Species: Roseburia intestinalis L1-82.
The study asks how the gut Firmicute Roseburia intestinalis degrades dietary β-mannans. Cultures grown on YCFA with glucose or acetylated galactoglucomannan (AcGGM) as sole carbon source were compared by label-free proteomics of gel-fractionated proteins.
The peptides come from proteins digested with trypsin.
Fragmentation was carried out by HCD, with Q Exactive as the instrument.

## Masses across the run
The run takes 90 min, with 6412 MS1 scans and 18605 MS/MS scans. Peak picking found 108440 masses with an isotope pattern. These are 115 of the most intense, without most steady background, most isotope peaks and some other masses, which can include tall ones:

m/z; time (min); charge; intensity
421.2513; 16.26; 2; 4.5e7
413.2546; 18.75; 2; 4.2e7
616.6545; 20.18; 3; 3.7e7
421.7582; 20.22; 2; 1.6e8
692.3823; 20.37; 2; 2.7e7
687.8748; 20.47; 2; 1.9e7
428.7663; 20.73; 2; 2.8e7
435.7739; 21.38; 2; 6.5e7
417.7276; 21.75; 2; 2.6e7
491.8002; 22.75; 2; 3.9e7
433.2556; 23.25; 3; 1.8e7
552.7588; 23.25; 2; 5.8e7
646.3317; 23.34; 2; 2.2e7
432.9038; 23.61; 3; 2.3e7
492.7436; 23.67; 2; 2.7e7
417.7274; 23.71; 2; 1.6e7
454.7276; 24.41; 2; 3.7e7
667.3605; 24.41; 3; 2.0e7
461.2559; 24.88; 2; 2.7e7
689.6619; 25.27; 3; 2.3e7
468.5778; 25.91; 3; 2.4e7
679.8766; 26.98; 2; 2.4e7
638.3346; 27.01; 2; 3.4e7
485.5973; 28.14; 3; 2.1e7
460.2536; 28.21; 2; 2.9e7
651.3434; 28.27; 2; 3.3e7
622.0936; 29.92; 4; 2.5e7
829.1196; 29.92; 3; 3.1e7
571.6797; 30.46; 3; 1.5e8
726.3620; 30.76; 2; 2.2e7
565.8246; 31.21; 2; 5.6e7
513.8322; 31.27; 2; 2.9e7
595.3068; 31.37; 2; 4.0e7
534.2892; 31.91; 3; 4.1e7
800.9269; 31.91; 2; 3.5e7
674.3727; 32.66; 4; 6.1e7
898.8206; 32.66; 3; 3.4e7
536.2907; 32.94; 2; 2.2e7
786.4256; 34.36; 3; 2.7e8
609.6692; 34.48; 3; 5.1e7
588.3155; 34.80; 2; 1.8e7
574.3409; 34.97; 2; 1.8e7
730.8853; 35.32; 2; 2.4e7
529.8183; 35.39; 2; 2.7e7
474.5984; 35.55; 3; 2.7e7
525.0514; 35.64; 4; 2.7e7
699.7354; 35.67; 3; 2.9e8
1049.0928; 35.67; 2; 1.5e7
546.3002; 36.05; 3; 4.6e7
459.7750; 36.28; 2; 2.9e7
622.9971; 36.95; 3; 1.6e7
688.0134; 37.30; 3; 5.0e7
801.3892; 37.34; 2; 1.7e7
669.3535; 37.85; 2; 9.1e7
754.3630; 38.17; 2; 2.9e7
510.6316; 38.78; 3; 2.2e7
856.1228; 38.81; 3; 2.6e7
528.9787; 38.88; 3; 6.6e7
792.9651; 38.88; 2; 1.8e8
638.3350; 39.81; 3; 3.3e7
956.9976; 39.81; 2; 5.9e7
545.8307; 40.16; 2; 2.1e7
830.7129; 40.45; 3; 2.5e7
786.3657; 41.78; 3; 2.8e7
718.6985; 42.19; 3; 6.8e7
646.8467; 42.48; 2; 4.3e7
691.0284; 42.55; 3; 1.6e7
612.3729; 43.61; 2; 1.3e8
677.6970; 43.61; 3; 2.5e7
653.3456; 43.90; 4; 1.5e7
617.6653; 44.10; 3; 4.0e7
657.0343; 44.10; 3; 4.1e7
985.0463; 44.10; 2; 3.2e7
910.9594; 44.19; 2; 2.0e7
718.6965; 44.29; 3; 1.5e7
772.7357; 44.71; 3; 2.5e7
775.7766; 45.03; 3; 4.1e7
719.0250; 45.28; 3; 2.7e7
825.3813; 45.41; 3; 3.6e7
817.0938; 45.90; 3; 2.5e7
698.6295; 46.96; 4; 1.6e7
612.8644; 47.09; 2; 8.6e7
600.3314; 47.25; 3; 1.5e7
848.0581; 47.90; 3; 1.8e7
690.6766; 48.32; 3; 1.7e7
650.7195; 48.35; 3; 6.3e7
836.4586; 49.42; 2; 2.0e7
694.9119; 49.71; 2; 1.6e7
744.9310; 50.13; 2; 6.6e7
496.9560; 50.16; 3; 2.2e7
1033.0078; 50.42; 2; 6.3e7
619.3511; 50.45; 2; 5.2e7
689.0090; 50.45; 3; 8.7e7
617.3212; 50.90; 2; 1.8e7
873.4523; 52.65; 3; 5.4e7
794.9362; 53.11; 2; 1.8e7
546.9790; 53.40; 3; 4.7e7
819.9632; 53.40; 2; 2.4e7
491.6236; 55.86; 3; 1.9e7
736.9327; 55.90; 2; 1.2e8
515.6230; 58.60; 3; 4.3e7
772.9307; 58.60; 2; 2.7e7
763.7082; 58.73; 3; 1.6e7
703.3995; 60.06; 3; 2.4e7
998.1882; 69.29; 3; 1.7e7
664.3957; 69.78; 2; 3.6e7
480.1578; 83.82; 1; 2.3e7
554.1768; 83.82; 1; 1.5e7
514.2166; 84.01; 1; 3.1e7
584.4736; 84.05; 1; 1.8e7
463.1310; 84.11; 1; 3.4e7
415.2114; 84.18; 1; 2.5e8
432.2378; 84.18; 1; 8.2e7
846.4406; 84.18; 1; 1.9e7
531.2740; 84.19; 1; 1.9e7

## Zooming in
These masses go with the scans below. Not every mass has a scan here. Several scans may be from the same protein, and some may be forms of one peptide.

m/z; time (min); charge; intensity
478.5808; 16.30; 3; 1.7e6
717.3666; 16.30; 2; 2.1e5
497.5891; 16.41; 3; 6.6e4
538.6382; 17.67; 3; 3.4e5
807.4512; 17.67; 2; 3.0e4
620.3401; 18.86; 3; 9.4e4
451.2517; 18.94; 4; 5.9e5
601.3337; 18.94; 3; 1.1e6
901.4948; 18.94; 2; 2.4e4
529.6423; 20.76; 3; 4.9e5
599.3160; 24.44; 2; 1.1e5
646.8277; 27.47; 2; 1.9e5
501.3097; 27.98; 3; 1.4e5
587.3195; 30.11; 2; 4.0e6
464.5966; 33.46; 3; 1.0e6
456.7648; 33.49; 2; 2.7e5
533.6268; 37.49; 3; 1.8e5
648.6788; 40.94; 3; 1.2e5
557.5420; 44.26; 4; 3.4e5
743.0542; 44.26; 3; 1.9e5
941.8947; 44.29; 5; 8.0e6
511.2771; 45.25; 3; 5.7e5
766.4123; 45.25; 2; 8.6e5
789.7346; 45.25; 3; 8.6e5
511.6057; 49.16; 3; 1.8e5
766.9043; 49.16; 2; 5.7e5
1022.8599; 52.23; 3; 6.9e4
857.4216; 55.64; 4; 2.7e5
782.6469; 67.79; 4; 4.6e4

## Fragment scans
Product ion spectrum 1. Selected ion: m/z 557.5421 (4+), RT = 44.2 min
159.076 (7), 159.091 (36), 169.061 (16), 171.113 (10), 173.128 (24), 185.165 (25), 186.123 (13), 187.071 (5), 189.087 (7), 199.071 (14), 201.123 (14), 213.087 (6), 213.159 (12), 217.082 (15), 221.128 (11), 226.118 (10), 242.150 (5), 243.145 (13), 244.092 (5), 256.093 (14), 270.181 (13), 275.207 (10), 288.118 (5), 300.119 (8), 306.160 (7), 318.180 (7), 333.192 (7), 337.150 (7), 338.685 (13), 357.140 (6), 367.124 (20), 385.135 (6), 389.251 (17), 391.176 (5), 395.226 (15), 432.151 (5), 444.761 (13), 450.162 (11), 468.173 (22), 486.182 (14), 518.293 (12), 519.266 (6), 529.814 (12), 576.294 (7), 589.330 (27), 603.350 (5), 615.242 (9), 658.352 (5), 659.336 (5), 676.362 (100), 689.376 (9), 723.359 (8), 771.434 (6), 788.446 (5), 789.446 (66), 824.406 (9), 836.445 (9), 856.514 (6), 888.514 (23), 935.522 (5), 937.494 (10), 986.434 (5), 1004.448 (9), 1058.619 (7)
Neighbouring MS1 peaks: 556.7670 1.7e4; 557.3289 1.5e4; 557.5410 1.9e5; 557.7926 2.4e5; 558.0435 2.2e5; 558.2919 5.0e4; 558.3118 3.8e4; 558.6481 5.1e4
Explained peaks:
275.207	y2
389.251	y3
518.293	y4
589.330	y5
676.362	y6
338.685	y6^2
789.446	y7
395.226	y7^2
888.514	y8
444.761	y8^2
1058.619	y10
529.814	y10^2
603.350	y11^2
187.071	b2
658.352	y6-H2O
659.336	y6-NH3
771.434	y7-H2O
169.061	b2-H2O
256.093	b3-H2O
385.135	b4-H2O
486.182	b5-H2O
1004.448	b9-H2O
159.076	a2
171.113	GI internal
173.128	LS-CO internal
185.165	IV-CO internal
186.123	GK internal
189.087	SE-CO internal
199.071	SE-H2O internal
201.123	LS internal
213.159	IV internal
217.082	SE internal
243.145	NK internal
244.092	EN internal
270.181	GIV internal
288.118	SAE internal
318.180	FGI internal
333.192	FGK internal
391.176	WFG internal
159.091	imm W
Proposed sequence: EGSETFGKWFGIVLSAENKK (confident)
From: dTDP-4-dehydrorhamnose 3,5-epimerase (rfbC, C7G9J8)

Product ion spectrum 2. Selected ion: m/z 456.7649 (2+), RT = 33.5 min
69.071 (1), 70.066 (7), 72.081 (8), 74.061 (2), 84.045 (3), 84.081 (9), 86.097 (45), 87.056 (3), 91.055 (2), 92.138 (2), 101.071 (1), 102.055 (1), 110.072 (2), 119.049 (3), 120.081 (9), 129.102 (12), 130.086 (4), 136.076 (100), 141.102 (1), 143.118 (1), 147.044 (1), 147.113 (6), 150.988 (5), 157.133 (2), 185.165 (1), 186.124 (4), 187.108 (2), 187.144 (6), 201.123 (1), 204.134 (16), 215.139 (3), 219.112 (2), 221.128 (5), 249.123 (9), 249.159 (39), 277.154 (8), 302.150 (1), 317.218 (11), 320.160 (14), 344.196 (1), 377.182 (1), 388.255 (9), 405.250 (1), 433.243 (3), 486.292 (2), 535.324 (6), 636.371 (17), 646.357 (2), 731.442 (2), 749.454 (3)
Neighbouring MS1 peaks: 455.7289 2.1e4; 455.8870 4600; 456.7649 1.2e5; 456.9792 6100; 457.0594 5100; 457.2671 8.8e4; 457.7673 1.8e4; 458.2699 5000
Explained peaks:
147.113	y1
204.134	y2
317.218	y3
388.255	y4
535.324	y5
636.371	y6
749.454	y7
277.154	b2
129.102	y1-H2O
130.086	y1-NH3
186.124	y2-H2O
187.108	y2-NH3
731.442	y7-H2O
249.159	a2
187.144	LT-CO internal
215.139	LT internal
219.112	FA internal
221.128	TF-CO internal
249.123	TF internal
302.150	TFA-H2O internal
320.160	TFA internal
433.243	LTFA internal
74.061	imm T
84.081	imm K-NH3
86.097	imm L/I
120.081	imm F
136.076	imm Y
Proposed sequence: YLTFALGK (confident)
From: ATP phosphoribosyltransferase (hisG, A0AAQ2UBH1)

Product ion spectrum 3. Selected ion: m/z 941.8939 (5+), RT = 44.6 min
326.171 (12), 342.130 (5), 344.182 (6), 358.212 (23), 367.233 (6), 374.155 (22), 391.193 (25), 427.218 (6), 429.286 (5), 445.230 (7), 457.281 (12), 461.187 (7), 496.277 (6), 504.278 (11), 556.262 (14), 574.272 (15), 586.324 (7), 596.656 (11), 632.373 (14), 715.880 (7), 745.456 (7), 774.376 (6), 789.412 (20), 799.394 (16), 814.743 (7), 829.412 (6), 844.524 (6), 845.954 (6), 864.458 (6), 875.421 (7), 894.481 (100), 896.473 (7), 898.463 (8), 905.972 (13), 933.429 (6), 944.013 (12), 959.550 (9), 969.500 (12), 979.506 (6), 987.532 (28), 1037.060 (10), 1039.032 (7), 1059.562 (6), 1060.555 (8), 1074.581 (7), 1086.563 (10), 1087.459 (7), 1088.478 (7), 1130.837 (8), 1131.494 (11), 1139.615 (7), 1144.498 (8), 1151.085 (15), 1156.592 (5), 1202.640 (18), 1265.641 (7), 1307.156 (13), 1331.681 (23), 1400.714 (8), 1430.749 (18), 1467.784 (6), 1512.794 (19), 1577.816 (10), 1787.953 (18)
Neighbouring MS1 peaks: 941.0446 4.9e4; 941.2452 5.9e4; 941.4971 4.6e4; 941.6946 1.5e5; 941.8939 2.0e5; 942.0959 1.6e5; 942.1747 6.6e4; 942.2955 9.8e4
Explained peaks: none made
Proposed sequence: no reliable match

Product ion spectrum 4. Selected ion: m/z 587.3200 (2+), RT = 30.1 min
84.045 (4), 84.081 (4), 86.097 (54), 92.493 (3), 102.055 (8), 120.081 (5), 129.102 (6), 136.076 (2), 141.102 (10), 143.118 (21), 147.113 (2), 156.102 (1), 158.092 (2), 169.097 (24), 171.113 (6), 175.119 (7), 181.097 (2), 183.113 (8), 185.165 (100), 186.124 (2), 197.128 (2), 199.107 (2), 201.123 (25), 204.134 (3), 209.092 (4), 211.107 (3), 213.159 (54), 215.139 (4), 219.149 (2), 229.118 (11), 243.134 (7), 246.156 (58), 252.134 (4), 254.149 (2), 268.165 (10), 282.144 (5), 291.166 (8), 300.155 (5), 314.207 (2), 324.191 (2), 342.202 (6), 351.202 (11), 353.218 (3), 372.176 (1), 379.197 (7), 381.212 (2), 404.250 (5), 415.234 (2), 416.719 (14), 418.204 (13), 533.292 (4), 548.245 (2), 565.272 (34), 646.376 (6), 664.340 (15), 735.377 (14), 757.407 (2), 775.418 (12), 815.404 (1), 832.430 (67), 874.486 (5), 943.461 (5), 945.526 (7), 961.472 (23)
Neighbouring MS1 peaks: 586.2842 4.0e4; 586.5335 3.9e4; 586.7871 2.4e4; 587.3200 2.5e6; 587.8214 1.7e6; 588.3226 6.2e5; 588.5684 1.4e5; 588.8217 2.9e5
Explained peaks:
175.119	y1
246.156	y2
418.204	y4
565.272	y5
664.340	y6
735.377	y7
832.430	y8
416.719	y8^2
961.472	y9
213.159	b2
342.202	b3
158.092	y1-NH3
548.245	y5-NH3
815.404	y8-NH3
943.461	y9-H2O
324.191	b3-H2O
185.165	a2
314.207	a3
141.102	PA-CO internal
143.118	AV-CO internal
169.097	PA internal
171.113	AV internal
215.139	IE-CO internal
243.134	IE internal
268.165	PAV internal
415.234	PAVF internal
84.045	imm E-H2O
86.097	imm L/I
102.055	imm E
120.081	imm F
Proposed sequence: VIEPAVFGDAR (confident)
From: dTDP-4-dehydrorhamnose 3,5-epimerase (rfbC, C7G9J8)

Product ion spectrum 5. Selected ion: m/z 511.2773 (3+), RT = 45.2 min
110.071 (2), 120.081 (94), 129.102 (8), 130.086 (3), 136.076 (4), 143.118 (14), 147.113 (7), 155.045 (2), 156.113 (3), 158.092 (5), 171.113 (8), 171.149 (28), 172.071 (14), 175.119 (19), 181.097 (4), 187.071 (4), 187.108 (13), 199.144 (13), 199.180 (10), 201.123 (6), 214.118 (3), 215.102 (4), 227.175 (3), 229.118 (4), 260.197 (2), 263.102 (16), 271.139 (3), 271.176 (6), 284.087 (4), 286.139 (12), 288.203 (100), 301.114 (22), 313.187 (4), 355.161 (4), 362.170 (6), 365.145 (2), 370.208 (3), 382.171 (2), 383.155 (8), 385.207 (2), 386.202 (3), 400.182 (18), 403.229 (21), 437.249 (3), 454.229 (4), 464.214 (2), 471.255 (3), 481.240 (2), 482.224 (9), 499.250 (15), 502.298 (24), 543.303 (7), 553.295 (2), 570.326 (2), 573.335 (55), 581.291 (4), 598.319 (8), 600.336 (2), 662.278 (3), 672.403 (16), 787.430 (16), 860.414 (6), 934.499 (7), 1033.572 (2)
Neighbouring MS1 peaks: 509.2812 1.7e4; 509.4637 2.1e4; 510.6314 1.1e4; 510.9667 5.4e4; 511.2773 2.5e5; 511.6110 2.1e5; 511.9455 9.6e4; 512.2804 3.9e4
Explained peaks:
175.119	y1
288.203	y2
403.229	y3
502.298	y4
573.335	y5
672.403	y6
787.430	y7
934.499	y8
1033.572	y9
199.144	b2
313.187	b3
370.208	b4
499.250	b5
598.319	b6
860.414	b8
158.092	y1-NH3
271.176	y2-NH3
386.202	y3-NH3
481.240	b5-H2O
482.224	b5-NH3
581.291	b6-NH3
171.149	a2
471.255	a5
570.326	a6
143.118	VA-CO internal
171.113	VA internal
172.071	NG internal
187.071	GE internal
187.108	DV-CO internal
201.123	EV-CO internal
214.118	VN internal
215.102	DV internal
229.118	EV internal
263.102	FD internal
271.139	VNG internal
286.139	GEV internal
301.114	NGE internal
362.170	VFD internal
385.207	DVAV internal
400.182	VNGE internal
120.081	imm F
Proposed sequence: VVNGEVFDVAVDLR (confident)
From: dTDP-4-dehydrorhamnose 3,5-epimerase (rfbC, C7G9J8)

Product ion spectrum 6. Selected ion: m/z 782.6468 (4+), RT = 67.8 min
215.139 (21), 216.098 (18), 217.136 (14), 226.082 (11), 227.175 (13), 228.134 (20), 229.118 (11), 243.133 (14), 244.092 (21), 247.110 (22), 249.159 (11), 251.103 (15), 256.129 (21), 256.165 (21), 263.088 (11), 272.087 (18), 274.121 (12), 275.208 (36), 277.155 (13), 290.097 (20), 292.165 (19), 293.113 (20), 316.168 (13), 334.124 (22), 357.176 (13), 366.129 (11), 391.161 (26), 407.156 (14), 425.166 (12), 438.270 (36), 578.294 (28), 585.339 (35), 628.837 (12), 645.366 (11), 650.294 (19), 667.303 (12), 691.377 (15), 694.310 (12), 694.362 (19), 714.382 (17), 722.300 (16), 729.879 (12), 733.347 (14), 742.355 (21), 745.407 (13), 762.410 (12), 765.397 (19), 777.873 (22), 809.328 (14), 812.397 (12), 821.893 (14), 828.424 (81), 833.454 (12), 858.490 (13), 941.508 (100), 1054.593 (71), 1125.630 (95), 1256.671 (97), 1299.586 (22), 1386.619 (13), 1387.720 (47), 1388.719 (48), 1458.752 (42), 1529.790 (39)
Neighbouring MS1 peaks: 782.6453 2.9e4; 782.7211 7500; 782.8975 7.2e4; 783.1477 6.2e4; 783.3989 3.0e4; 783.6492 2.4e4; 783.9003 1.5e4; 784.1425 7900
Explained peaks:
275.208	y2
438.270	y3
585.339	y4
714.382	y5
828.424	y6
941.508	y7
1054.593	y8
1125.630	y9
1256.671	y10
628.837	y10^2
1387.720	y11
694.362	y11^2
1458.752	y12
729.879	y12^2
1529.790	y13
765.397	y13^2
256.129	b3-H2O
216.098	NT internal
226.082	EN-H2O internal
227.175	LI internal
228.134	NL internal
244.092	EN internal
256.165	AIA internal
263.088	MM internal
272.087	SSD-H2O internal
274.121	AAM internal
290.097	SSD internal
292.165	KY internal
293.113	YE internal
316.168	MAL internal
334.124	AMM internal
357.176	ENL internal
366.129	SDY internal
391.161	NEF internal
407.156	YEN internal
1388.719	y11 13C
Proposed sequence: VSSDYENLKYNTAIAAMMALINEFYKK (probable)
From: Leucine--tRNA ligase (leuS, C7GFH4)

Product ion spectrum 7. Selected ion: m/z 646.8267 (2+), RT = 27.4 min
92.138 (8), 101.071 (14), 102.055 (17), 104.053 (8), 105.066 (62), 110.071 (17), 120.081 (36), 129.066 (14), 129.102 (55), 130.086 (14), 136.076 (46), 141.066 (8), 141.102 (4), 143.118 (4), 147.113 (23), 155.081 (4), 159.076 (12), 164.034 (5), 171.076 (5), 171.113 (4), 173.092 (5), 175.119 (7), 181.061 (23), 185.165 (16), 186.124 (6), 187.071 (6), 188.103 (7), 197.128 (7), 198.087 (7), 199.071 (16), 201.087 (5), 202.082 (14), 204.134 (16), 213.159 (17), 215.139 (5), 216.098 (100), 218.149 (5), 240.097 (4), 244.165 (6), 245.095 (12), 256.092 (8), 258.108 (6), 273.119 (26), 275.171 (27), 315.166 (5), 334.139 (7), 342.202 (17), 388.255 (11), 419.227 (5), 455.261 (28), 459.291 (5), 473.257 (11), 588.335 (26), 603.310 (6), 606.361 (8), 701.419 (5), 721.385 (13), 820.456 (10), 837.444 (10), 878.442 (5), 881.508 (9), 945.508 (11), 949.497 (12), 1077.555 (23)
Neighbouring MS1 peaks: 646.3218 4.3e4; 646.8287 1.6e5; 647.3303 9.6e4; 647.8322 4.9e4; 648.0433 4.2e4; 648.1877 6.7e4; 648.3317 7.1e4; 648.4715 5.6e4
Explained peaks:
147.113	y1
204.134	y2
275.171	y3
388.255	y4
459.291	y5
606.361	y6
721.385	y7
820.456	y8
949.497	y9
1077.555	y11
603.310	y12^2
216.098	b2
273.119	b3
129.102	y1-H2O
130.086	y1-NH3
186.124	y2-H2O
198.087	b2-H2O
199.071	b2-NH3
256.092	b3-NH3
188.103	a2
240.097	GAE-H2O internal
258.108	GAE internal
334.139	DFA internal
101.071	imm Q
102.055	imm E
120.081	imm F
Proposed sequence: SQGAEVDFAIAGK (confident)
From: Leucine--tRNA ligase (leuS, C7GFH4)

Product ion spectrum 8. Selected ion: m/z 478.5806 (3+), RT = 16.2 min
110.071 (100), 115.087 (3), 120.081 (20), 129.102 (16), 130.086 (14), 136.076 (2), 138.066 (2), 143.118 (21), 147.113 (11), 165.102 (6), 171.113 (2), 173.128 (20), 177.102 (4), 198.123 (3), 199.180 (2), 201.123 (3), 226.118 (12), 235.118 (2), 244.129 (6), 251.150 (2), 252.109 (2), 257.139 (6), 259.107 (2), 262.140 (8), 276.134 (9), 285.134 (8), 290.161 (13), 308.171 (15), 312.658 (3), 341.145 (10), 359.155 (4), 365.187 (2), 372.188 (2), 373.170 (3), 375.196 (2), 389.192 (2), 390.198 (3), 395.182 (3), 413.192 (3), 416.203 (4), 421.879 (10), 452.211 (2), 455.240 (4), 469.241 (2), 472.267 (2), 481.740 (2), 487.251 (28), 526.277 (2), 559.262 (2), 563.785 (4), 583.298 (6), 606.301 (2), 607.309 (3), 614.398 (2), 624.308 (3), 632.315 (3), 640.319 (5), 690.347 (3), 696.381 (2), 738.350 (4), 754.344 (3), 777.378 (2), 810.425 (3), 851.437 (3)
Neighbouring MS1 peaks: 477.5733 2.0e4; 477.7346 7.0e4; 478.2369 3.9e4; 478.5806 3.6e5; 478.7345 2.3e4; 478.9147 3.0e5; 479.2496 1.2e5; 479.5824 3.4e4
Explained peaks:
147.113	y1
262.140	y2
390.198	y3
487.251	y4
244.129	y4^2
624.308	y5
312.658	y5^2
738.350	y6
851.437	y7
563.785	y9^2
632.315	y10^2
421.879	y10^3
171.113	b2
308.171	b3
455.240	b4
583.298	b5
696.381	b6
810.425	b7
129.102	y1-H2O
130.086	y1-NH3
372.188	y3-H2O
373.170	y3-NH3
469.241	y4-H2O
606.301	y5-H2O
481.740	y8-NH3^2
290.161	b3-H2O
143.118	a2
198.123	PQ-CO internal
226.118	PQ internal
235.118	HP internal
251.150	LH internal
252.109	NH internal
257.139	HF-CO internal
276.134	FQ internal
285.134	HF internal
341.145	PQD internal
413.192	HFQ internal
526.277	LHFQ internal
110.071	imm H
120.081	imm F
Proposed sequence: GLHFQINHPQDK (confident)
From: dTDP-4-dehydrorhamnose 3,5-epimerase (rfbC, C7G9J8)

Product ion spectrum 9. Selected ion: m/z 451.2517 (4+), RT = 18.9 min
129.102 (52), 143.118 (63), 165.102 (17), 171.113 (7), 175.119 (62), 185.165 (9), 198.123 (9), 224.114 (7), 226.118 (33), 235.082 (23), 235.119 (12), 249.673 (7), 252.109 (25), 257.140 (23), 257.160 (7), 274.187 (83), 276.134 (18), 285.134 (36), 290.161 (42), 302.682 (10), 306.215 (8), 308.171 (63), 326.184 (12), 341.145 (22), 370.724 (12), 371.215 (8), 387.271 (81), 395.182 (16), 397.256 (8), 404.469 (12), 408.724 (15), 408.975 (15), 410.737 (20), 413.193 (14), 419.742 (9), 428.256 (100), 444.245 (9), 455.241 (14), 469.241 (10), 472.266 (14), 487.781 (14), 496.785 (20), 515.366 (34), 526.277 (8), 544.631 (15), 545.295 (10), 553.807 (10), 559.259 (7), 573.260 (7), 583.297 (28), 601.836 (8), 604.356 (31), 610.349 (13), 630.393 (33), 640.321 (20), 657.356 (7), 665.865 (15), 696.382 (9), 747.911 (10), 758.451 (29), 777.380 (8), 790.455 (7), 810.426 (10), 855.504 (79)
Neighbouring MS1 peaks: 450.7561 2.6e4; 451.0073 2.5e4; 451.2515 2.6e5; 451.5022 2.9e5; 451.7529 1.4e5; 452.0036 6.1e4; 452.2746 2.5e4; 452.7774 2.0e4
Relative to scan 8, this peptide measures about 368.26 Da heavier. The peaks in common include that scan's b2, b3, b4, b5, b6 and b7. Shifted by that mass, divided by the ion's charge: scan 8's y1 to 515.366 (y4 here), y2 to 630.393 (y5 here), y3 to 758.451 (y6 here), y4 to 855.504 (y7 here), y4^2 to 428.256 (y7^2 here).
Explained peaks:
175.119	y1
274.187	y2
387.271	y3
515.366	y4
630.393	y5
758.451	y6
855.504	y7
428.256	y7^2
496.785	y8^2
553.807	y9^2
610.349	y10^2
747.911	y12^2
544.631	y13^3
408.724	y13^4
171.113	b2
308.171	b3
455.241	b4
583.297	b5
696.382	b6
810.426	b7
257.160	y2-NH3
249.673	y4-NH3^2
370.724	y6-H2O^2
371.215	y6-NH3^2
419.742	y7-NH3^2
487.781	y8-H2O^2
545.295	y9-NH3^2
601.836	y10-NH3^2
665.865	y11-NH3^2
290.161	b3-H2O
143.118	a2
198.123	PQ-CO internal
224.114	NH-CO internal
226.118	PQ internal
235.119	HP internal
252.109	NH internal
257.140	HF-CO internal
276.134	FQ internal
285.134	HF internal
341.145	PQD internal
413.193	HFQ internal
469.241	PQDK internal
526.277	LHFQ internal
408.975	y13^4 13C
Proposed sequence: GLHFQINHPQDKLVR (confident)
From: dTDP-4-dehydrorhamnose 3,5-epimerase (rfbC, C7G9J8)

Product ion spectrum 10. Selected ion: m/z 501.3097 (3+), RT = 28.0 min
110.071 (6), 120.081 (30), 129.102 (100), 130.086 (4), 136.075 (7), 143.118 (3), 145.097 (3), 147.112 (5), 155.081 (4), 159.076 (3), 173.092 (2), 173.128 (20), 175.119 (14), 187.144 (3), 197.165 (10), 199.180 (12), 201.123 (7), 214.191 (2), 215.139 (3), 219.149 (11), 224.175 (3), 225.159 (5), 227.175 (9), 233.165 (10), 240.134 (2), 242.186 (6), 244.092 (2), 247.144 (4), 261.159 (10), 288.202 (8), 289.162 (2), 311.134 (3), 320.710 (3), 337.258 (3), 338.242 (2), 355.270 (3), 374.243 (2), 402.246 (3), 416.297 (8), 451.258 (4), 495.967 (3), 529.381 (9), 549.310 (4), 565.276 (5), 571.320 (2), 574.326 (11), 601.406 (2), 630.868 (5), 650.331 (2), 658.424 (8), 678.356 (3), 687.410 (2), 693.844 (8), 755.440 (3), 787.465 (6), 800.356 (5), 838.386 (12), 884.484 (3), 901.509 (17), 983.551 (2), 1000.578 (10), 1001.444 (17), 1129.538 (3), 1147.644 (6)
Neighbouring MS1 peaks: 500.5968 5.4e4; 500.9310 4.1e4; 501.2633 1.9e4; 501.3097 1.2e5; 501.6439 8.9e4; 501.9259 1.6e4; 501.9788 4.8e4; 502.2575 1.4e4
Explained peaks:
175.119	y1
288.202	y2
416.297	y3
529.381	y4
658.424	y5
787.465	y6
901.509	y7
451.258	y7^2
1000.578	y8
1147.644	y9
574.326	y9^2
630.868	y10^2
687.410	y11^2
242.186	b2
355.270	b3
601.406	b5
320.710	y5-H2O^2
884.484	y7-NH3
983.551	y8-NH3
224.175	b2-H2O
225.159	b2-NH3
337.258	b3-H2O
338.242	b3-NH3
214.191	a2
374.243	LIF internal
120.081	imm F
Proposed sequence: KLIFVNEELKLR (confident)
From: ATP phosphoribosyltransferase (hisG, A0AAQ2UBH1)

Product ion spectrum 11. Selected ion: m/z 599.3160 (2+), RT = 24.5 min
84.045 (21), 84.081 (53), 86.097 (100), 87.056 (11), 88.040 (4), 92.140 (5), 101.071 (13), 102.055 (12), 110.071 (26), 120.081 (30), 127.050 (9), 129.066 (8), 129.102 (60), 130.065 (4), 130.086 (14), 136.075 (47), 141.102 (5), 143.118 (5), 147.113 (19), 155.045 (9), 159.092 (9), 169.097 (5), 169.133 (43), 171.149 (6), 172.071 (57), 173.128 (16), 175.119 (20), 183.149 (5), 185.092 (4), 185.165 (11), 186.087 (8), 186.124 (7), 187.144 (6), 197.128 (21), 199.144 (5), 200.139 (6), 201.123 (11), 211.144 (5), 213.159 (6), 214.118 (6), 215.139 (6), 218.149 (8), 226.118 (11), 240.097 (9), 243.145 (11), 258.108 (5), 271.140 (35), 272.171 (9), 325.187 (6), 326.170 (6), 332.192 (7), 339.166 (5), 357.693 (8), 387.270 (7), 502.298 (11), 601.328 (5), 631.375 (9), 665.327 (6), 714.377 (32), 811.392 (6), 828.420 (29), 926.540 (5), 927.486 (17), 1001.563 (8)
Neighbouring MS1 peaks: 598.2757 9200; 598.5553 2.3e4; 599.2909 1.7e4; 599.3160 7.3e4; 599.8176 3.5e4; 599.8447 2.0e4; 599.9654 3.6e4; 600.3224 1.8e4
Explained peaks:
175.119	y1
387.270	y3
502.298	y4
714.377	y6
357.693	y6^2
828.420	y7
927.486	y8
172.071	b2
271.140	b3
811.392	y7-NH3
155.045	b2-NH3
243.145	a3
86.097	imm L/I
87.056	imm N
88.040	imm D
Proposed sequence: GNVVNPDDIVR (confident)
From: Leucine--tRNA ligase (leuS, C7GFH4)

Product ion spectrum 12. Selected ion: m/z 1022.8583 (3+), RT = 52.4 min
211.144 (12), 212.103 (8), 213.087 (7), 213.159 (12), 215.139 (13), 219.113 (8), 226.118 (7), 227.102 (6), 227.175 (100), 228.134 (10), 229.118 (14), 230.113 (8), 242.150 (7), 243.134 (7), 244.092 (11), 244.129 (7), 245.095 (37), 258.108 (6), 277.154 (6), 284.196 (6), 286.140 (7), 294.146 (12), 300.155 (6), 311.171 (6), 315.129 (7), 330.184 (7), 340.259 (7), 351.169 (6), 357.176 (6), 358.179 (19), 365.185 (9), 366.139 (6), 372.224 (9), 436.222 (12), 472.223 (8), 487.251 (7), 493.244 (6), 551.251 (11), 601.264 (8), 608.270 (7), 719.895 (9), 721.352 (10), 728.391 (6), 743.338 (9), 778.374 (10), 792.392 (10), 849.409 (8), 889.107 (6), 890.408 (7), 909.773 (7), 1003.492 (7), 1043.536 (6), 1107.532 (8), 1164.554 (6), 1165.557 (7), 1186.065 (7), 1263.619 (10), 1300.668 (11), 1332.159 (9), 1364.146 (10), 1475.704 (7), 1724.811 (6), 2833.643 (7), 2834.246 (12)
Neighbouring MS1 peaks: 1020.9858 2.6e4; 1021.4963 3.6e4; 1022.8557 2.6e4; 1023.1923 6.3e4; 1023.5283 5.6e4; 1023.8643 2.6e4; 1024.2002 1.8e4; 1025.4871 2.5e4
Explained peaks: none made
Proposed sequence: unknown

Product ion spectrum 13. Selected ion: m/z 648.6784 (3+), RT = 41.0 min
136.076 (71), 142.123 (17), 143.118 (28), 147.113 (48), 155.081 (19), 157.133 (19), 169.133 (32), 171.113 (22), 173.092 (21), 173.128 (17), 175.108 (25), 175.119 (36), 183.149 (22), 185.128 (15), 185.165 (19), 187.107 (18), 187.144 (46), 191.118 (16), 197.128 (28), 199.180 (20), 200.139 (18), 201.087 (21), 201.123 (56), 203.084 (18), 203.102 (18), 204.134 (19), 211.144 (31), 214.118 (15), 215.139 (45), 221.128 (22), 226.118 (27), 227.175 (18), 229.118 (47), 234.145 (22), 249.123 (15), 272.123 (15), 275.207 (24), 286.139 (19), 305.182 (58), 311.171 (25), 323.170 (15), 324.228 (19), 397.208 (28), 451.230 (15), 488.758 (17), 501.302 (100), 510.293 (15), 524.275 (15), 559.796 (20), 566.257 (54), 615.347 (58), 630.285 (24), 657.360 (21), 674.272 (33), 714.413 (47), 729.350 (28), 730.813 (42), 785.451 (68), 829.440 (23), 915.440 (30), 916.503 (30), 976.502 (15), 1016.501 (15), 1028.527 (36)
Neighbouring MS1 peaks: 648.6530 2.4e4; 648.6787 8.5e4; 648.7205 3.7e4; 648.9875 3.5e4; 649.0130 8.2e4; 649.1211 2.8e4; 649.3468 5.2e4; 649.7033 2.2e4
Explained peaks:
147.113	y1
204.134	y2
305.182	y3
501.302	y5
615.347	y6
714.413	y7
785.451	y8
173.092	b3^2
915.440	b9
1028.527	b10
187.107	y2-NH3
226.118	b2-H2O
286.139	GVE internal
311.171	VNP internal
Proposed sequence: DKTGVEIDGLMAVNPVTGK (confident)
From: Leucine--tRNA ligase (leuS, C7GFH4)

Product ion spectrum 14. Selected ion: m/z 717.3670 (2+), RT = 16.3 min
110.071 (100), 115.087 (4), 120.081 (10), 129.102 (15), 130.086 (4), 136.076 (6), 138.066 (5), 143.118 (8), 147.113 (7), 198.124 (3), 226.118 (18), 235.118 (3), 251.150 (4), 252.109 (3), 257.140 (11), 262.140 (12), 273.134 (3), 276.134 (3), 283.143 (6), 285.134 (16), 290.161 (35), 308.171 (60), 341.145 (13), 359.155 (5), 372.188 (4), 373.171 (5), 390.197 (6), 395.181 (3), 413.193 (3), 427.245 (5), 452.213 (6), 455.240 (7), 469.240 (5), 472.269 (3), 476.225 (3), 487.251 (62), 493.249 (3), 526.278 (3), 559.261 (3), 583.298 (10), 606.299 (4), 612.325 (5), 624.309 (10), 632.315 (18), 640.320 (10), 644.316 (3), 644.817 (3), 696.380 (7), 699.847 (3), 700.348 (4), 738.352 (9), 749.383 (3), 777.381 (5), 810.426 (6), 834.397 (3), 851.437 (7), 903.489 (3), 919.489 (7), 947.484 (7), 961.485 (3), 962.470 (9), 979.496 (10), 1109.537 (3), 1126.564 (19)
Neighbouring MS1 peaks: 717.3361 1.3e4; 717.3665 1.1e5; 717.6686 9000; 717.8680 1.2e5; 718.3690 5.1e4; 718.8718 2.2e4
Same neutral mass as scan 8, at another charge and at about the same time. The peaks in common include scan 8's y1, y2, y3, y4, y5, y6, y7 and y10^2.
Explained peaks:
147.113	y1
262.140	y2
390.197	y3
487.251	y4
624.309	y5
738.352	y6
851.437	y7
979.496	y8
1126.564	y9
632.315	y10^2
308.171	b3
455.240	b4
583.298	b5
696.380	b6
810.426	b7
947.484	b8
644.316	b11^2
129.102	y1-H2O
130.086	y1-NH3
372.188	y3-H2O
373.171	y3-NH3
469.240	y4-H2O
606.299	y5-H2O
961.485	y8-H2O
962.470	y8-NH3
1109.537	y9-NH3
290.161	b3-H2O
143.118	a2
427.245	a4
919.489	a8
198.124	PQ-CO internal
226.118	PQ internal
235.118	HP internal
251.150	LH internal
252.109	NH internal
257.140	HF-CO internal
276.134	FQ internal
285.134	HF internal
341.145	PQD internal
413.193	HFQ internal
493.249	QINH internal
526.278	LHFQ internal
110.071	imm H
120.081	imm F
644.817	b11^2 13C
Proposed sequence: GLHFQINHPQDK (confident)
From: dTDP-4-dehydrorhamnose 3,5-epimerase (rfbC, C7G9J8)

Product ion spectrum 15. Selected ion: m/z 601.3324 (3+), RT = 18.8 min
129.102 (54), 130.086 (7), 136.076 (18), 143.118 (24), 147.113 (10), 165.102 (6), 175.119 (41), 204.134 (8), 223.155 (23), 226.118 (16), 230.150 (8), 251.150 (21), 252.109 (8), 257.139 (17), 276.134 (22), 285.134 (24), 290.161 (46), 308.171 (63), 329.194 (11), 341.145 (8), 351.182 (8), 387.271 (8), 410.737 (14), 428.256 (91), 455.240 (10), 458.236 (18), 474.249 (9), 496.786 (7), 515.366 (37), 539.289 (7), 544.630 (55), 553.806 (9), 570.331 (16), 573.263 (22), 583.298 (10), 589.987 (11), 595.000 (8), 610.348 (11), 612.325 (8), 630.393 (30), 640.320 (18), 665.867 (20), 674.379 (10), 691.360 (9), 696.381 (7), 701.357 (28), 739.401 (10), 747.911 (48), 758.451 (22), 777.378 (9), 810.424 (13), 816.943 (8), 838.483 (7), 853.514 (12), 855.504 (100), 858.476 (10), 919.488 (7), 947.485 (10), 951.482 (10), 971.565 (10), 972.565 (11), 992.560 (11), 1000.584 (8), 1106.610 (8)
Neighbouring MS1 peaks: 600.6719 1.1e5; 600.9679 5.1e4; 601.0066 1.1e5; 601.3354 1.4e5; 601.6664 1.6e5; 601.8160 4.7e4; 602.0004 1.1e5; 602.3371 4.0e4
The same neutral mass as scan 9, at another charge and at about the same time. The peaks in common include scan 9's y6, y7, y7^2, y8^2, y9^2, y10^2, y12^2 and y13^3.
Explained peaks:
175.119	y1
387.271	y3
515.366	y4
630.393	y5
758.451	y6
855.504	y7
428.256	y7^2
992.560	y8
496.786	y8^2
1106.610	y9
553.806	y9^2
610.348	y10^2
674.379	y11^2
747.911	y12^2
544.630	y13^3
308.171	b3
455.240	b4
583.298	b5
696.381	b6
810.424	b7
947.485	b8
474.249	b8^2
838.483	y7-NH3
665.867	y11-NH3^2
739.401	y12-NH3^2
290.161	b3-H2O
143.118	a2
919.488	a8
223.155	LH-CO internal
226.118	PQ internal
251.150	LH internal
252.109	NH internal
257.139	HF-CO internal
276.134	FQ internal
285.134	HF internal
341.145	PQD internal
Proposed sequence: GLHFQINHPQDKLVR (confident)
From: dTDP-4-dehydrorhamnose 3,5-epimerase (rfbC, C7G9J8)

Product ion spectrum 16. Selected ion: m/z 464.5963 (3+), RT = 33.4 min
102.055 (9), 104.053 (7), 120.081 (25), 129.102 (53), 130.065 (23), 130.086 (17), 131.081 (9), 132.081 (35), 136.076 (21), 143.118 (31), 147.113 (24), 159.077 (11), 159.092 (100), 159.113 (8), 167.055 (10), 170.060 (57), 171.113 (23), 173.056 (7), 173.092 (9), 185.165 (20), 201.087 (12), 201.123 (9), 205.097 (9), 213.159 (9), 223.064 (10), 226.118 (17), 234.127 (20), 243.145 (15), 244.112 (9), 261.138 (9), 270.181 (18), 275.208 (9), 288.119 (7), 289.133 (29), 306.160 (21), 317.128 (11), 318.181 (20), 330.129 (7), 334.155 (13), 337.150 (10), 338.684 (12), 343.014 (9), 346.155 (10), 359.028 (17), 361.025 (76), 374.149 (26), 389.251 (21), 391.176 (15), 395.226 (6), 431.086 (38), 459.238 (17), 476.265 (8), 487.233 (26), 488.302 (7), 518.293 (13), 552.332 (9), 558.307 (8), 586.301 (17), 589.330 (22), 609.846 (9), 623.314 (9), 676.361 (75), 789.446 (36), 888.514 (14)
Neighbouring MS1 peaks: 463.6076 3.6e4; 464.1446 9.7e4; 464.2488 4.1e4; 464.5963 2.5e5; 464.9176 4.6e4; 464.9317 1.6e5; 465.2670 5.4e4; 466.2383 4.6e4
Compared with scan 1, this peptide measures about 835.37 Da lighter. Shared peaks include scan 1's y3, y4, y5, y6, y6^2, y7, y7^2 and y8.
Explained peaks:
147.113	y1
275.208	y2
389.251	y3
518.293	y4
589.330	y5
676.361	y6
338.684	y6^2
789.446	y7
395.226	y7^2
888.514	y8
334.155	b2
391.176	b3
129.102	y1-H2O
130.086	y1-NH3
306.160	a2
270.181	GIV internal
288.119	SAE internal
318.181	FGI internal
102.055	imm E
120.081	imm F
159.092	imm W
Proposed sequence: WFGIVLSAENKK (confident)
From: dTDP-4-dehydrorhamnose 3,5-epimerase (rfbC, C7G9J8)

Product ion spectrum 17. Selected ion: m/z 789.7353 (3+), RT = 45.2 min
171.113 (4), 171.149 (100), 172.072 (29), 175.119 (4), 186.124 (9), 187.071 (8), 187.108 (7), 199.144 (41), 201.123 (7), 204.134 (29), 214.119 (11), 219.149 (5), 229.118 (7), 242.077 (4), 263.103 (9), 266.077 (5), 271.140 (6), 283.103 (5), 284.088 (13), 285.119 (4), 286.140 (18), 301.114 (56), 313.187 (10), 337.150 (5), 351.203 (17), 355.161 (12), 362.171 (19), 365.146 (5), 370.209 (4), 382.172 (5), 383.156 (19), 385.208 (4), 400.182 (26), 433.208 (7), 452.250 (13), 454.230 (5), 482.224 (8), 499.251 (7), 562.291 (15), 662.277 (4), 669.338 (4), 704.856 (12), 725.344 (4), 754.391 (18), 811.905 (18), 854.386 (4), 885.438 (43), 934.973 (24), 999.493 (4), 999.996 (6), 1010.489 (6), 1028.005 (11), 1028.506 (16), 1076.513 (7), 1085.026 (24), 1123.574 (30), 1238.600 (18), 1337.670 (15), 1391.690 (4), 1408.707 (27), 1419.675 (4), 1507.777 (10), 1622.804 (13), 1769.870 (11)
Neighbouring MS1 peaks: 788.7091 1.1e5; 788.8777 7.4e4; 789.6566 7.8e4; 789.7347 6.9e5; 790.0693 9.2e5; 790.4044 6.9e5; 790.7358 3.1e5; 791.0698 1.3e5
Relative to scan 5, the neutral mass is about 835.37 Da heavier. The peaks in common include that scan's b2, b3, b4 and b5. Moved by the same mass: scan 5's y1 to 1010.489 (y9 here), y2 to 1123.574 (y10 here), y3 to 1238.600 (y11 here), y4 to 1337.670 (y12 here), y5 to 1408.707 (y13 here).
Explained peaks:
204.134	y2
351.203	y3
452.250	y4
725.344	y7
854.386	y8
1010.489	y9
1123.574	y10
562.291	y10^2
1238.600	y11
1337.670	y12
669.338	y12^2
1408.707	y13
704.856	y13^2
1507.777	y14
754.391	y14^2
1622.804	y15
811.905	y15^2
1769.870	y16
885.438	y16^2
934.973	y17^2
999.493	y18^2
1028.005	y19^2
1085.026	y20^2
199.144	b2
313.187	b3
370.209	b4
499.251	b5
186.124	y2-H2O
187.108	y2-NH3
1391.690	y13-NH3
1076.513	y20-NH3^2
482.224	b5-NH3
999.996	b19-H2O^2
171.149	a2
171.113	VA internal
172.072	NG internal
187.071	GE internal
201.123	EV-CO internal
214.119	VN internal
229.118	EV internal
263.103	FD internal
271.140	VNG internal
283.103	NGE-H2O internal
286.140	GEV internal
301.114	NGE internal
362.171	VFD internal
385.208	DVAV internal
400.182	VNGE internal
433.208	GEVF internal
1028.506	y19^2 13C
Proposed sequence: VVNGEVFDVAVDLREGSETFGK (confident)
From: dTDP-4-dehydrorhamnose 3,5-epimerase (rfbC, C7G9J8)

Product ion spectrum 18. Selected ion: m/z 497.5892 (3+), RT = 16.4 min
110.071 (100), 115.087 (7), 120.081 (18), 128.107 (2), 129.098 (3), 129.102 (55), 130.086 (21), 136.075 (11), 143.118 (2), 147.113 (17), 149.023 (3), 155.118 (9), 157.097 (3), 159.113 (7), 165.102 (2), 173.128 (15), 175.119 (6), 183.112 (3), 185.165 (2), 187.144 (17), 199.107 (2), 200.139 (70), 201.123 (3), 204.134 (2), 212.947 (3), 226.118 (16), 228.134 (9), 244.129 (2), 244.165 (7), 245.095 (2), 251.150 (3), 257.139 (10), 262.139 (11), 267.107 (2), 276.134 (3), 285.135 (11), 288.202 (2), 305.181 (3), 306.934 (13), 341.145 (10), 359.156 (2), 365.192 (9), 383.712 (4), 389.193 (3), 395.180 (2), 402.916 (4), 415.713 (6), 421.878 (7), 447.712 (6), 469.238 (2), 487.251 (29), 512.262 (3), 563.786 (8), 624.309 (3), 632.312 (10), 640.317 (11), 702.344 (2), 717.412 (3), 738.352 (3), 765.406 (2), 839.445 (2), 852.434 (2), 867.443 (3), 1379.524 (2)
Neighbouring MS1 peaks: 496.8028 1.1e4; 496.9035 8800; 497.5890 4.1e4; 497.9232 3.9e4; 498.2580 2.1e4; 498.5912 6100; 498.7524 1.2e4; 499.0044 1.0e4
Relative to scan 8, this peptide measures about 57.03 Da heavier. The peaks in common include scan 8's y2, y4, y4^2, y5, y6, y9^2, y10^2 and y10^3. Moved by the same mass: that scan's b2 to 228.134, b3 to 365.192, b4 to 512.262, b5 to 640.317, b7 to 867.443.
Explained peaks:
147.113	y1
262.139	y2
487.251	y4
244.129	y4^2
624.309	y5
738.352	y6
563.786	y9^2
632.312	y10^2
421.878	y10^3
228.134	b2
365.192	b3
512.262	b4
640.317	b5
867.443	b7
129.102	y1-H2O
130.086	y1-NH3
469.238	y4-H2O
200.139	a2
839.445	a7
226.118	PQ internal
251.150	LH internal
257.139	HF-CO internal
276.134	FQ internal
285.135	HF internal
341.145	PQD internal
110.071	imm H
120.081	imm F
Proposed sequence: [Carbamidomethyl]-GLHFQINHPQDK (likely)
From: dTDP-4-dehydrorhamnose 3,5-epimerase (rfbC, C7G9J8), if the peptide is right

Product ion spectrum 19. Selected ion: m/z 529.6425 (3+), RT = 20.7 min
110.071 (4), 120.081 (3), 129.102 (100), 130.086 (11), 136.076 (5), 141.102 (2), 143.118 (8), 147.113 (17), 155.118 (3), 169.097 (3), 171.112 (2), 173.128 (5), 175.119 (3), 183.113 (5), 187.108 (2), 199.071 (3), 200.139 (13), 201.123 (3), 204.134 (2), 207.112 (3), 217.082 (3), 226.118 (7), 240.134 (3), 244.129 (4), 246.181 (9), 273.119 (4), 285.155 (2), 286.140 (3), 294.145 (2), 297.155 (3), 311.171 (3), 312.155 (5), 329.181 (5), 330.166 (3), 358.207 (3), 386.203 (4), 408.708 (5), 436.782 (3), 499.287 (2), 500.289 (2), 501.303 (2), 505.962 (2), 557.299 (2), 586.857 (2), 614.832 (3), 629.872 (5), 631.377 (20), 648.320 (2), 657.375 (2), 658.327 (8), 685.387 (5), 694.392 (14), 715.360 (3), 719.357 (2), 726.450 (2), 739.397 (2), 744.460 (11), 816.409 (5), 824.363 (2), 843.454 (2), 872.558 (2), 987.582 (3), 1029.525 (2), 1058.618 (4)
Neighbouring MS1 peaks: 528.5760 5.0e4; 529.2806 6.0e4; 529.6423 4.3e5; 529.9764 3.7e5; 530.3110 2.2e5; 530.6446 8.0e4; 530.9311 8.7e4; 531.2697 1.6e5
Explained peaks:
147.113	y1
246.181	y2
631.377	y6
744.460	y7
872.558	y8
436.782	y8^2
987.582	y9
1058.618	y10
629.872	y12^2
694.392	y13^2
505.962	y14^3
200.139	b2
329.181	b3
715.360	b7
843.454	b8
614.832	b12^2
129.102	y1-H2O
130.086	y1-NH3
726.450	y7-H2O
685.387	y13-H2O^2
183.113	b2-NH3
311.171	b3-H2O
312.155	b3-NH3
273.119	TGN internal
285.155	GNI internal
330.166	ESI internal
386.203	LTGN internal
Proposed sequence: AKESIADKLTGNIVK (confident)
From: Leucine--tRNA ligase (leuS, C7GFH4)

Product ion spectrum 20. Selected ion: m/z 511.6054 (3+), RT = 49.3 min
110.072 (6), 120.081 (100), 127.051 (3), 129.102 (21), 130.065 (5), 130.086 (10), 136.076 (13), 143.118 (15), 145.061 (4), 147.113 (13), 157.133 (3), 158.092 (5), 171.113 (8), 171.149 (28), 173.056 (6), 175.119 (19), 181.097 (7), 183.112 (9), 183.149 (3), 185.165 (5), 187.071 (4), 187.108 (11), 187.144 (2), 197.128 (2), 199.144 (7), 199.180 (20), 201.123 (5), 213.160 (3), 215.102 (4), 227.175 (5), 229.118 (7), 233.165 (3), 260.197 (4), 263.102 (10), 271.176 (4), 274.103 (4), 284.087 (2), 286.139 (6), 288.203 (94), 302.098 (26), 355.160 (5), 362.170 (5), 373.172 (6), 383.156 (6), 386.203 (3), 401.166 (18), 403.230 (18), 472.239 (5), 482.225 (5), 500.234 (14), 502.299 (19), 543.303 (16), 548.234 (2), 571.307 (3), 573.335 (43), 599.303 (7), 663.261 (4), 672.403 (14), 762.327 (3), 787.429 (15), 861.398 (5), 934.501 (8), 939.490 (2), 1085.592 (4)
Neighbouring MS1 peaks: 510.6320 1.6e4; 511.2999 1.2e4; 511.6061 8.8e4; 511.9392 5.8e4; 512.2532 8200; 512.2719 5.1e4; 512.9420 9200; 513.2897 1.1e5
Relative to scan 5, the neutral mass is about 0.98 Da heavier. The peaks in common include that scan's y1, y2, y3, y4, y5, y6, y7 and y8. Moved by the same mass: that scan's b5 to 500.234, b6 to 599.303, b8 to 861.398.
Explained peaks:
175.119	y1
288.203	y2
403.230	y3
502.299	y4
573.335	y5
672.403	y6
787.429	y7
934.501	y8
199.144	b2
500.234	b5
599.303	b6
861.398	b8
158.092	y1-NH3
271.176	y2-NH3
386.203	y3-NH3
482.225	b5-H2O
171.149	a2
472.239	a5
571.307	a6
143.118	VA-CO internal
145.061	N[Deamidated]G-CO internal
171.113	VA internal
173.056	N[Deamidated]G internal
187.071	GE internal
187.108	VN[Deamidated]-CO internal
201.123	EV-CO internal
215.102	VN[Deamidated] internal
229.118	EV internal
263.102	FD internal
284.087	N[Deamidated]GE-H2O internal
286.139	GEV internal
302.098	N[Deamidated]GE internal
362.170	VFD internal
401.166	VN[Deamidated]GE internal
120.081	imm F
Proposed sequence: VVN[Deamidated]GEVFDVAVDLR (probable)
From: dTDP-4-dehydrorhamnose 3,5-epimerase (rfbC, C7G9J8)

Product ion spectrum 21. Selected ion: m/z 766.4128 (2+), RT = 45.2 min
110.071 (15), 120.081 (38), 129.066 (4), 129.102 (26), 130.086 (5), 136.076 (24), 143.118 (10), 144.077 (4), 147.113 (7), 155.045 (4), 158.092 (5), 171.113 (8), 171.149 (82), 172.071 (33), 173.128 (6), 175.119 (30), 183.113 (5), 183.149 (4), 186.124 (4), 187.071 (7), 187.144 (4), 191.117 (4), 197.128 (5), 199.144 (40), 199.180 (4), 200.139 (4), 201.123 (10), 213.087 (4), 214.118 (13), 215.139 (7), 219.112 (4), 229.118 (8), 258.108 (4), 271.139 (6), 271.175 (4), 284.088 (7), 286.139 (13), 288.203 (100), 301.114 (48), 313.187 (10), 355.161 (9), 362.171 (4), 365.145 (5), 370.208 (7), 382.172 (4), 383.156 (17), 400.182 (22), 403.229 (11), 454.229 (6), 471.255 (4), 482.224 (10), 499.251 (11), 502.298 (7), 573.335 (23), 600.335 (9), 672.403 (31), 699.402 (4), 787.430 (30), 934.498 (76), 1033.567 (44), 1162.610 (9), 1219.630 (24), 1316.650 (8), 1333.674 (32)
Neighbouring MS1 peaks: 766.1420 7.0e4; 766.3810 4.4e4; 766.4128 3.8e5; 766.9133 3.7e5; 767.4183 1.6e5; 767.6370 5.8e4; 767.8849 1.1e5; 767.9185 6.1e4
The same neutral mass as scan 5, in a different charge state and at about the same time. Shared peaks include scan 5's y2, y3, y4, y5, y6, y7, y8 and y9.
Explained peaks:
175.119	y1
288.203	y2
403.229	y3
502.298	y4
573.335	y5
672.403	y6
787.430	y7
934.498	y8
1033.567	y9
1162.610	y10
1219.630	y11
1333.674	y12
199.144	b2
313.187	b3
370.208	b4
499.251	b5
158.092	y1-NH3
271.175	y2-NH3
1316.650	y12-NH3
482.224	b5-NH3
171.149	a2
471.255	a5
143.118	VA-CO internal
144.077	NG-CO internal
171.113	VA internal
172.071	NG internal
186.124	VN-CO internal
187.071	GE internal
201.123	EV-CO internal
214.118	VN internal
229.118	EV internal
271.139	VNG internal
286.139	GEV internal
301.114	NGE internal
362.171	VFD internal
400.182	VNGE internal
120.081	imm F
Proposed sequence: VVNGEVFDVAVDLR (confident)
From: dTDP-4-dehydrorhamnose 3,5-epimerase (rfbC, C7G9J8)

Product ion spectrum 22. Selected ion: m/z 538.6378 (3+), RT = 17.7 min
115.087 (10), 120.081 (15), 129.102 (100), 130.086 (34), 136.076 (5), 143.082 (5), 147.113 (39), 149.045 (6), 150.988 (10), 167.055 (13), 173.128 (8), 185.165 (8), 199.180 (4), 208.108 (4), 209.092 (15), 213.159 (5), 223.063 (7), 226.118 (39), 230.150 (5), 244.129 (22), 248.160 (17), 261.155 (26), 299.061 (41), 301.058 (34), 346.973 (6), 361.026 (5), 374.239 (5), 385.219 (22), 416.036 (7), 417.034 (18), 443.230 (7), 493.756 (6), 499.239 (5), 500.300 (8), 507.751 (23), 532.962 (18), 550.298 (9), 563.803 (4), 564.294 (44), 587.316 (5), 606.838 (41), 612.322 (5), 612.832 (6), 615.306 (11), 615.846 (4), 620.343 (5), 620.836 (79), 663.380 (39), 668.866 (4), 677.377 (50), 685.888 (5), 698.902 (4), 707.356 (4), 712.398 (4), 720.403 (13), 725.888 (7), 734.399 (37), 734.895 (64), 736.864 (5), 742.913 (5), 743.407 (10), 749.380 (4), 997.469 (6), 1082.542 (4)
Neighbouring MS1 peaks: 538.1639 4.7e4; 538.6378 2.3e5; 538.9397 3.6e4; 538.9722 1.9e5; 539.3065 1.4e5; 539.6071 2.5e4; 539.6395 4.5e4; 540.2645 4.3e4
Explained peaks:
147.113	y1
261.155	y2
374.239	y3
500.300	y8^2
385.219	b3
615.306	b5
443.230	b7^2
507.751	b8^2
564.294	b9^2
620.836	b10^2
677.377	b11^2
734.399	b12^2
129.102	y1-H2O
130.086	y1-NH3
244.129	y2-NH3
606.838	y10-NH3^2
720.403	y12-H2O^2
997.469	b8-NH3
499.239	b8-NH3^2
612.322	b10-NH3^2
668.866	b11-NH3^2
725.888	b12-NH3^2
587.316	a5
532.962	parent-NH3^3
734.895	b12^2 13C
Proposed sequence: RLDTENRELLLNK (confident)
From: Cell division protein ZapA (zapA, C7G7G3)

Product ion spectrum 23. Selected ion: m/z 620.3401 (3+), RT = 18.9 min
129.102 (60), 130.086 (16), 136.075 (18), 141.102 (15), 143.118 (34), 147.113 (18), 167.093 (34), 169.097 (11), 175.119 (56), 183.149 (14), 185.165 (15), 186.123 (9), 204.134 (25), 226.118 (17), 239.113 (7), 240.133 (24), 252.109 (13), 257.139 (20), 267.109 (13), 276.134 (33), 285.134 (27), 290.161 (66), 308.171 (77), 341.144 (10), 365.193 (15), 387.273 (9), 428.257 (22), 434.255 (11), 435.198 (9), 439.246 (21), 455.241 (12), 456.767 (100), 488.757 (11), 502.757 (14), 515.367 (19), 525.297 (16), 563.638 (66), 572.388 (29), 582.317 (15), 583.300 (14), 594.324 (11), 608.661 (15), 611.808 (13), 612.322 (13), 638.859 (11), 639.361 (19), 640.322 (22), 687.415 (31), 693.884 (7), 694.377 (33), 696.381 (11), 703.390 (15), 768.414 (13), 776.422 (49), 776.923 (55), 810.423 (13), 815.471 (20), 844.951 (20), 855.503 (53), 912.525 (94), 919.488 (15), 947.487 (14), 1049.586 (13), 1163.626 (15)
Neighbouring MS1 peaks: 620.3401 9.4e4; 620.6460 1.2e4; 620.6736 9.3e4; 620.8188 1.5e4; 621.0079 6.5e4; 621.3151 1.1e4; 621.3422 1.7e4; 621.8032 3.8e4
Relative to scan 9, the neutral mass is about 57.02 Da heavier. Recurring here: that scan's b3, b4, b5, b6, b7, y1 and y3. Moved by the same mass, divided by the ion's charge: that scan's y4 to 572.388, y5 to 687.415, y6 to 815.471, y7 to 912.525, y7^2 to 456.767.
Explained peaks:
175.119	y1
387.273	y3
572.388	y4
687.415	y5
815.471	y6
912.525	y7
456.767	y7^2
1049.586	y8
525.297	y8^2
1163.626	y9
582.317	y9^2
638.859	y10^2
776.422	y12^2
844.951	y13^2
563.638	y13^3
308.171	b3
455.241	b4
583.300	b5
696.381	b6
810.423	b7
947.487	b8
693.884	y11-H2O^2
694.377	y11-NH3^2
290.161	b3-H2O
143.118	a2
919.488	a8
226.118	PQ internal
252.109	NH internal
257.139	HF-CO internal
276.134	FQ internal
285.134	HF internal
341.144	PQD internal
365.193	INH internal
776.923	y12^2 13C
Proposed sequence: GLHFQINHPQDK[Carbamidomethyl]LVR (likely) or GLHFQINHPQD[Carbamidomethyl]KLVR (unlikely)
The peaks do not settle the modification site.
From: dTDP-4-dehydrorhamnose 3,5-epimerase (rfbC, C7G9J8), if the peptide is right

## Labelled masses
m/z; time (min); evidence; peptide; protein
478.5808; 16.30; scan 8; GLHFQINHPQDK; rfbC
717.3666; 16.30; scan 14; GLHFQINHPQDK; rfbC
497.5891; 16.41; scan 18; [Carbamidomethyl]-GLHFQINHPQDK (uncertain); rfbC, if the peptide is right
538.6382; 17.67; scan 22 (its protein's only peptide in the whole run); RLDTENRELLLNK; zapA (rests on one peptide)
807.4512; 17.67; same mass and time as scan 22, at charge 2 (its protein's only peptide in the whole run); RLDTENRELLLNK; zapA (rests on one peptide)
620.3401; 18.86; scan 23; GLHFQINHPQDK[Carbamidomethyl]LVR (uncertain); rfbC, if the peptide is right
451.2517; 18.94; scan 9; GLHFQINHPQDKLVR; rfbC
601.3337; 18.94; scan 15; GLHFQINHPQDKLVR; rfbC
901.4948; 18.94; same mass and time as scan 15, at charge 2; GLHFQINHPQDKLVR; rfbC
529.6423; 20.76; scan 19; AKESIADKLTGNIVK; leuS
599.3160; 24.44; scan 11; GNVVNPDDIVR; leuS
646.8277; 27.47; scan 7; SQGAEVDFAIAGK; leuS
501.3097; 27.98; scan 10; KLIFVNEELKLR; hisG
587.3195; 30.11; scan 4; VIEPAVFGDAR; rfbC
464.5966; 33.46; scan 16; WFGIVLSAENKK; rfbC
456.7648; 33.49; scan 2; YLTFALGK; hisG
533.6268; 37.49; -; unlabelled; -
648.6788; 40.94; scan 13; DKTGVEIDGLMAVNPVTGK; leuS
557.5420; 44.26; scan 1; EGSETFGKWFGIVLSAENKK; rfbC
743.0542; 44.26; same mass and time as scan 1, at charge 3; EGSETFGKWFGIVLSAENKK; rfbC
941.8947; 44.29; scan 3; unlabelled; -
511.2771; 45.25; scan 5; VVNGEVFDVAVDLR; rfbC
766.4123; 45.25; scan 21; VVNGEVFDVAVDLR; rfbC
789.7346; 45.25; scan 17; VVNGEVFDVAVDLREGSETFGK; rfbC
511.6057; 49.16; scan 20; VVN[Deamidated]GEVFDVAVDLR; rfbC
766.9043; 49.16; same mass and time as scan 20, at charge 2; VVN[Deamidated]GEVFDVAVDLR; rfbC
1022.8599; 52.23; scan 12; unlabelled; -
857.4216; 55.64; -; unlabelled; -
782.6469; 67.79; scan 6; VSSDYENLKYNTAIAAMMALINEFYKK; leuS

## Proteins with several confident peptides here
- Scans 1, 4, 5, 8, 9, 14, 15, 16, 17, 20 and 21: 7 peptides of dTDP-4-dehydrorhamnose 3,5-epimerase (rfbC, C7G9J8). These scans cover residues 18-28 and 64-112 of its 194 residues. Scans 18 and 23 may belong here too.
- Scans 2 and 10: 2 peptides of ATP phosphoribosyltransferase (hisG, A0AAQ2UBH1). These scans cover residues 6-13 and 41-52 of its 214 residues.
- Scans 6, 7, 11, 13 and 19: 5 peptides of Leucine--tRNA ligase (leuS, C7GFH4). These scans cover residues 227-239, 302-320, 592-602, 668-694 and 777-791 of its 805 residues.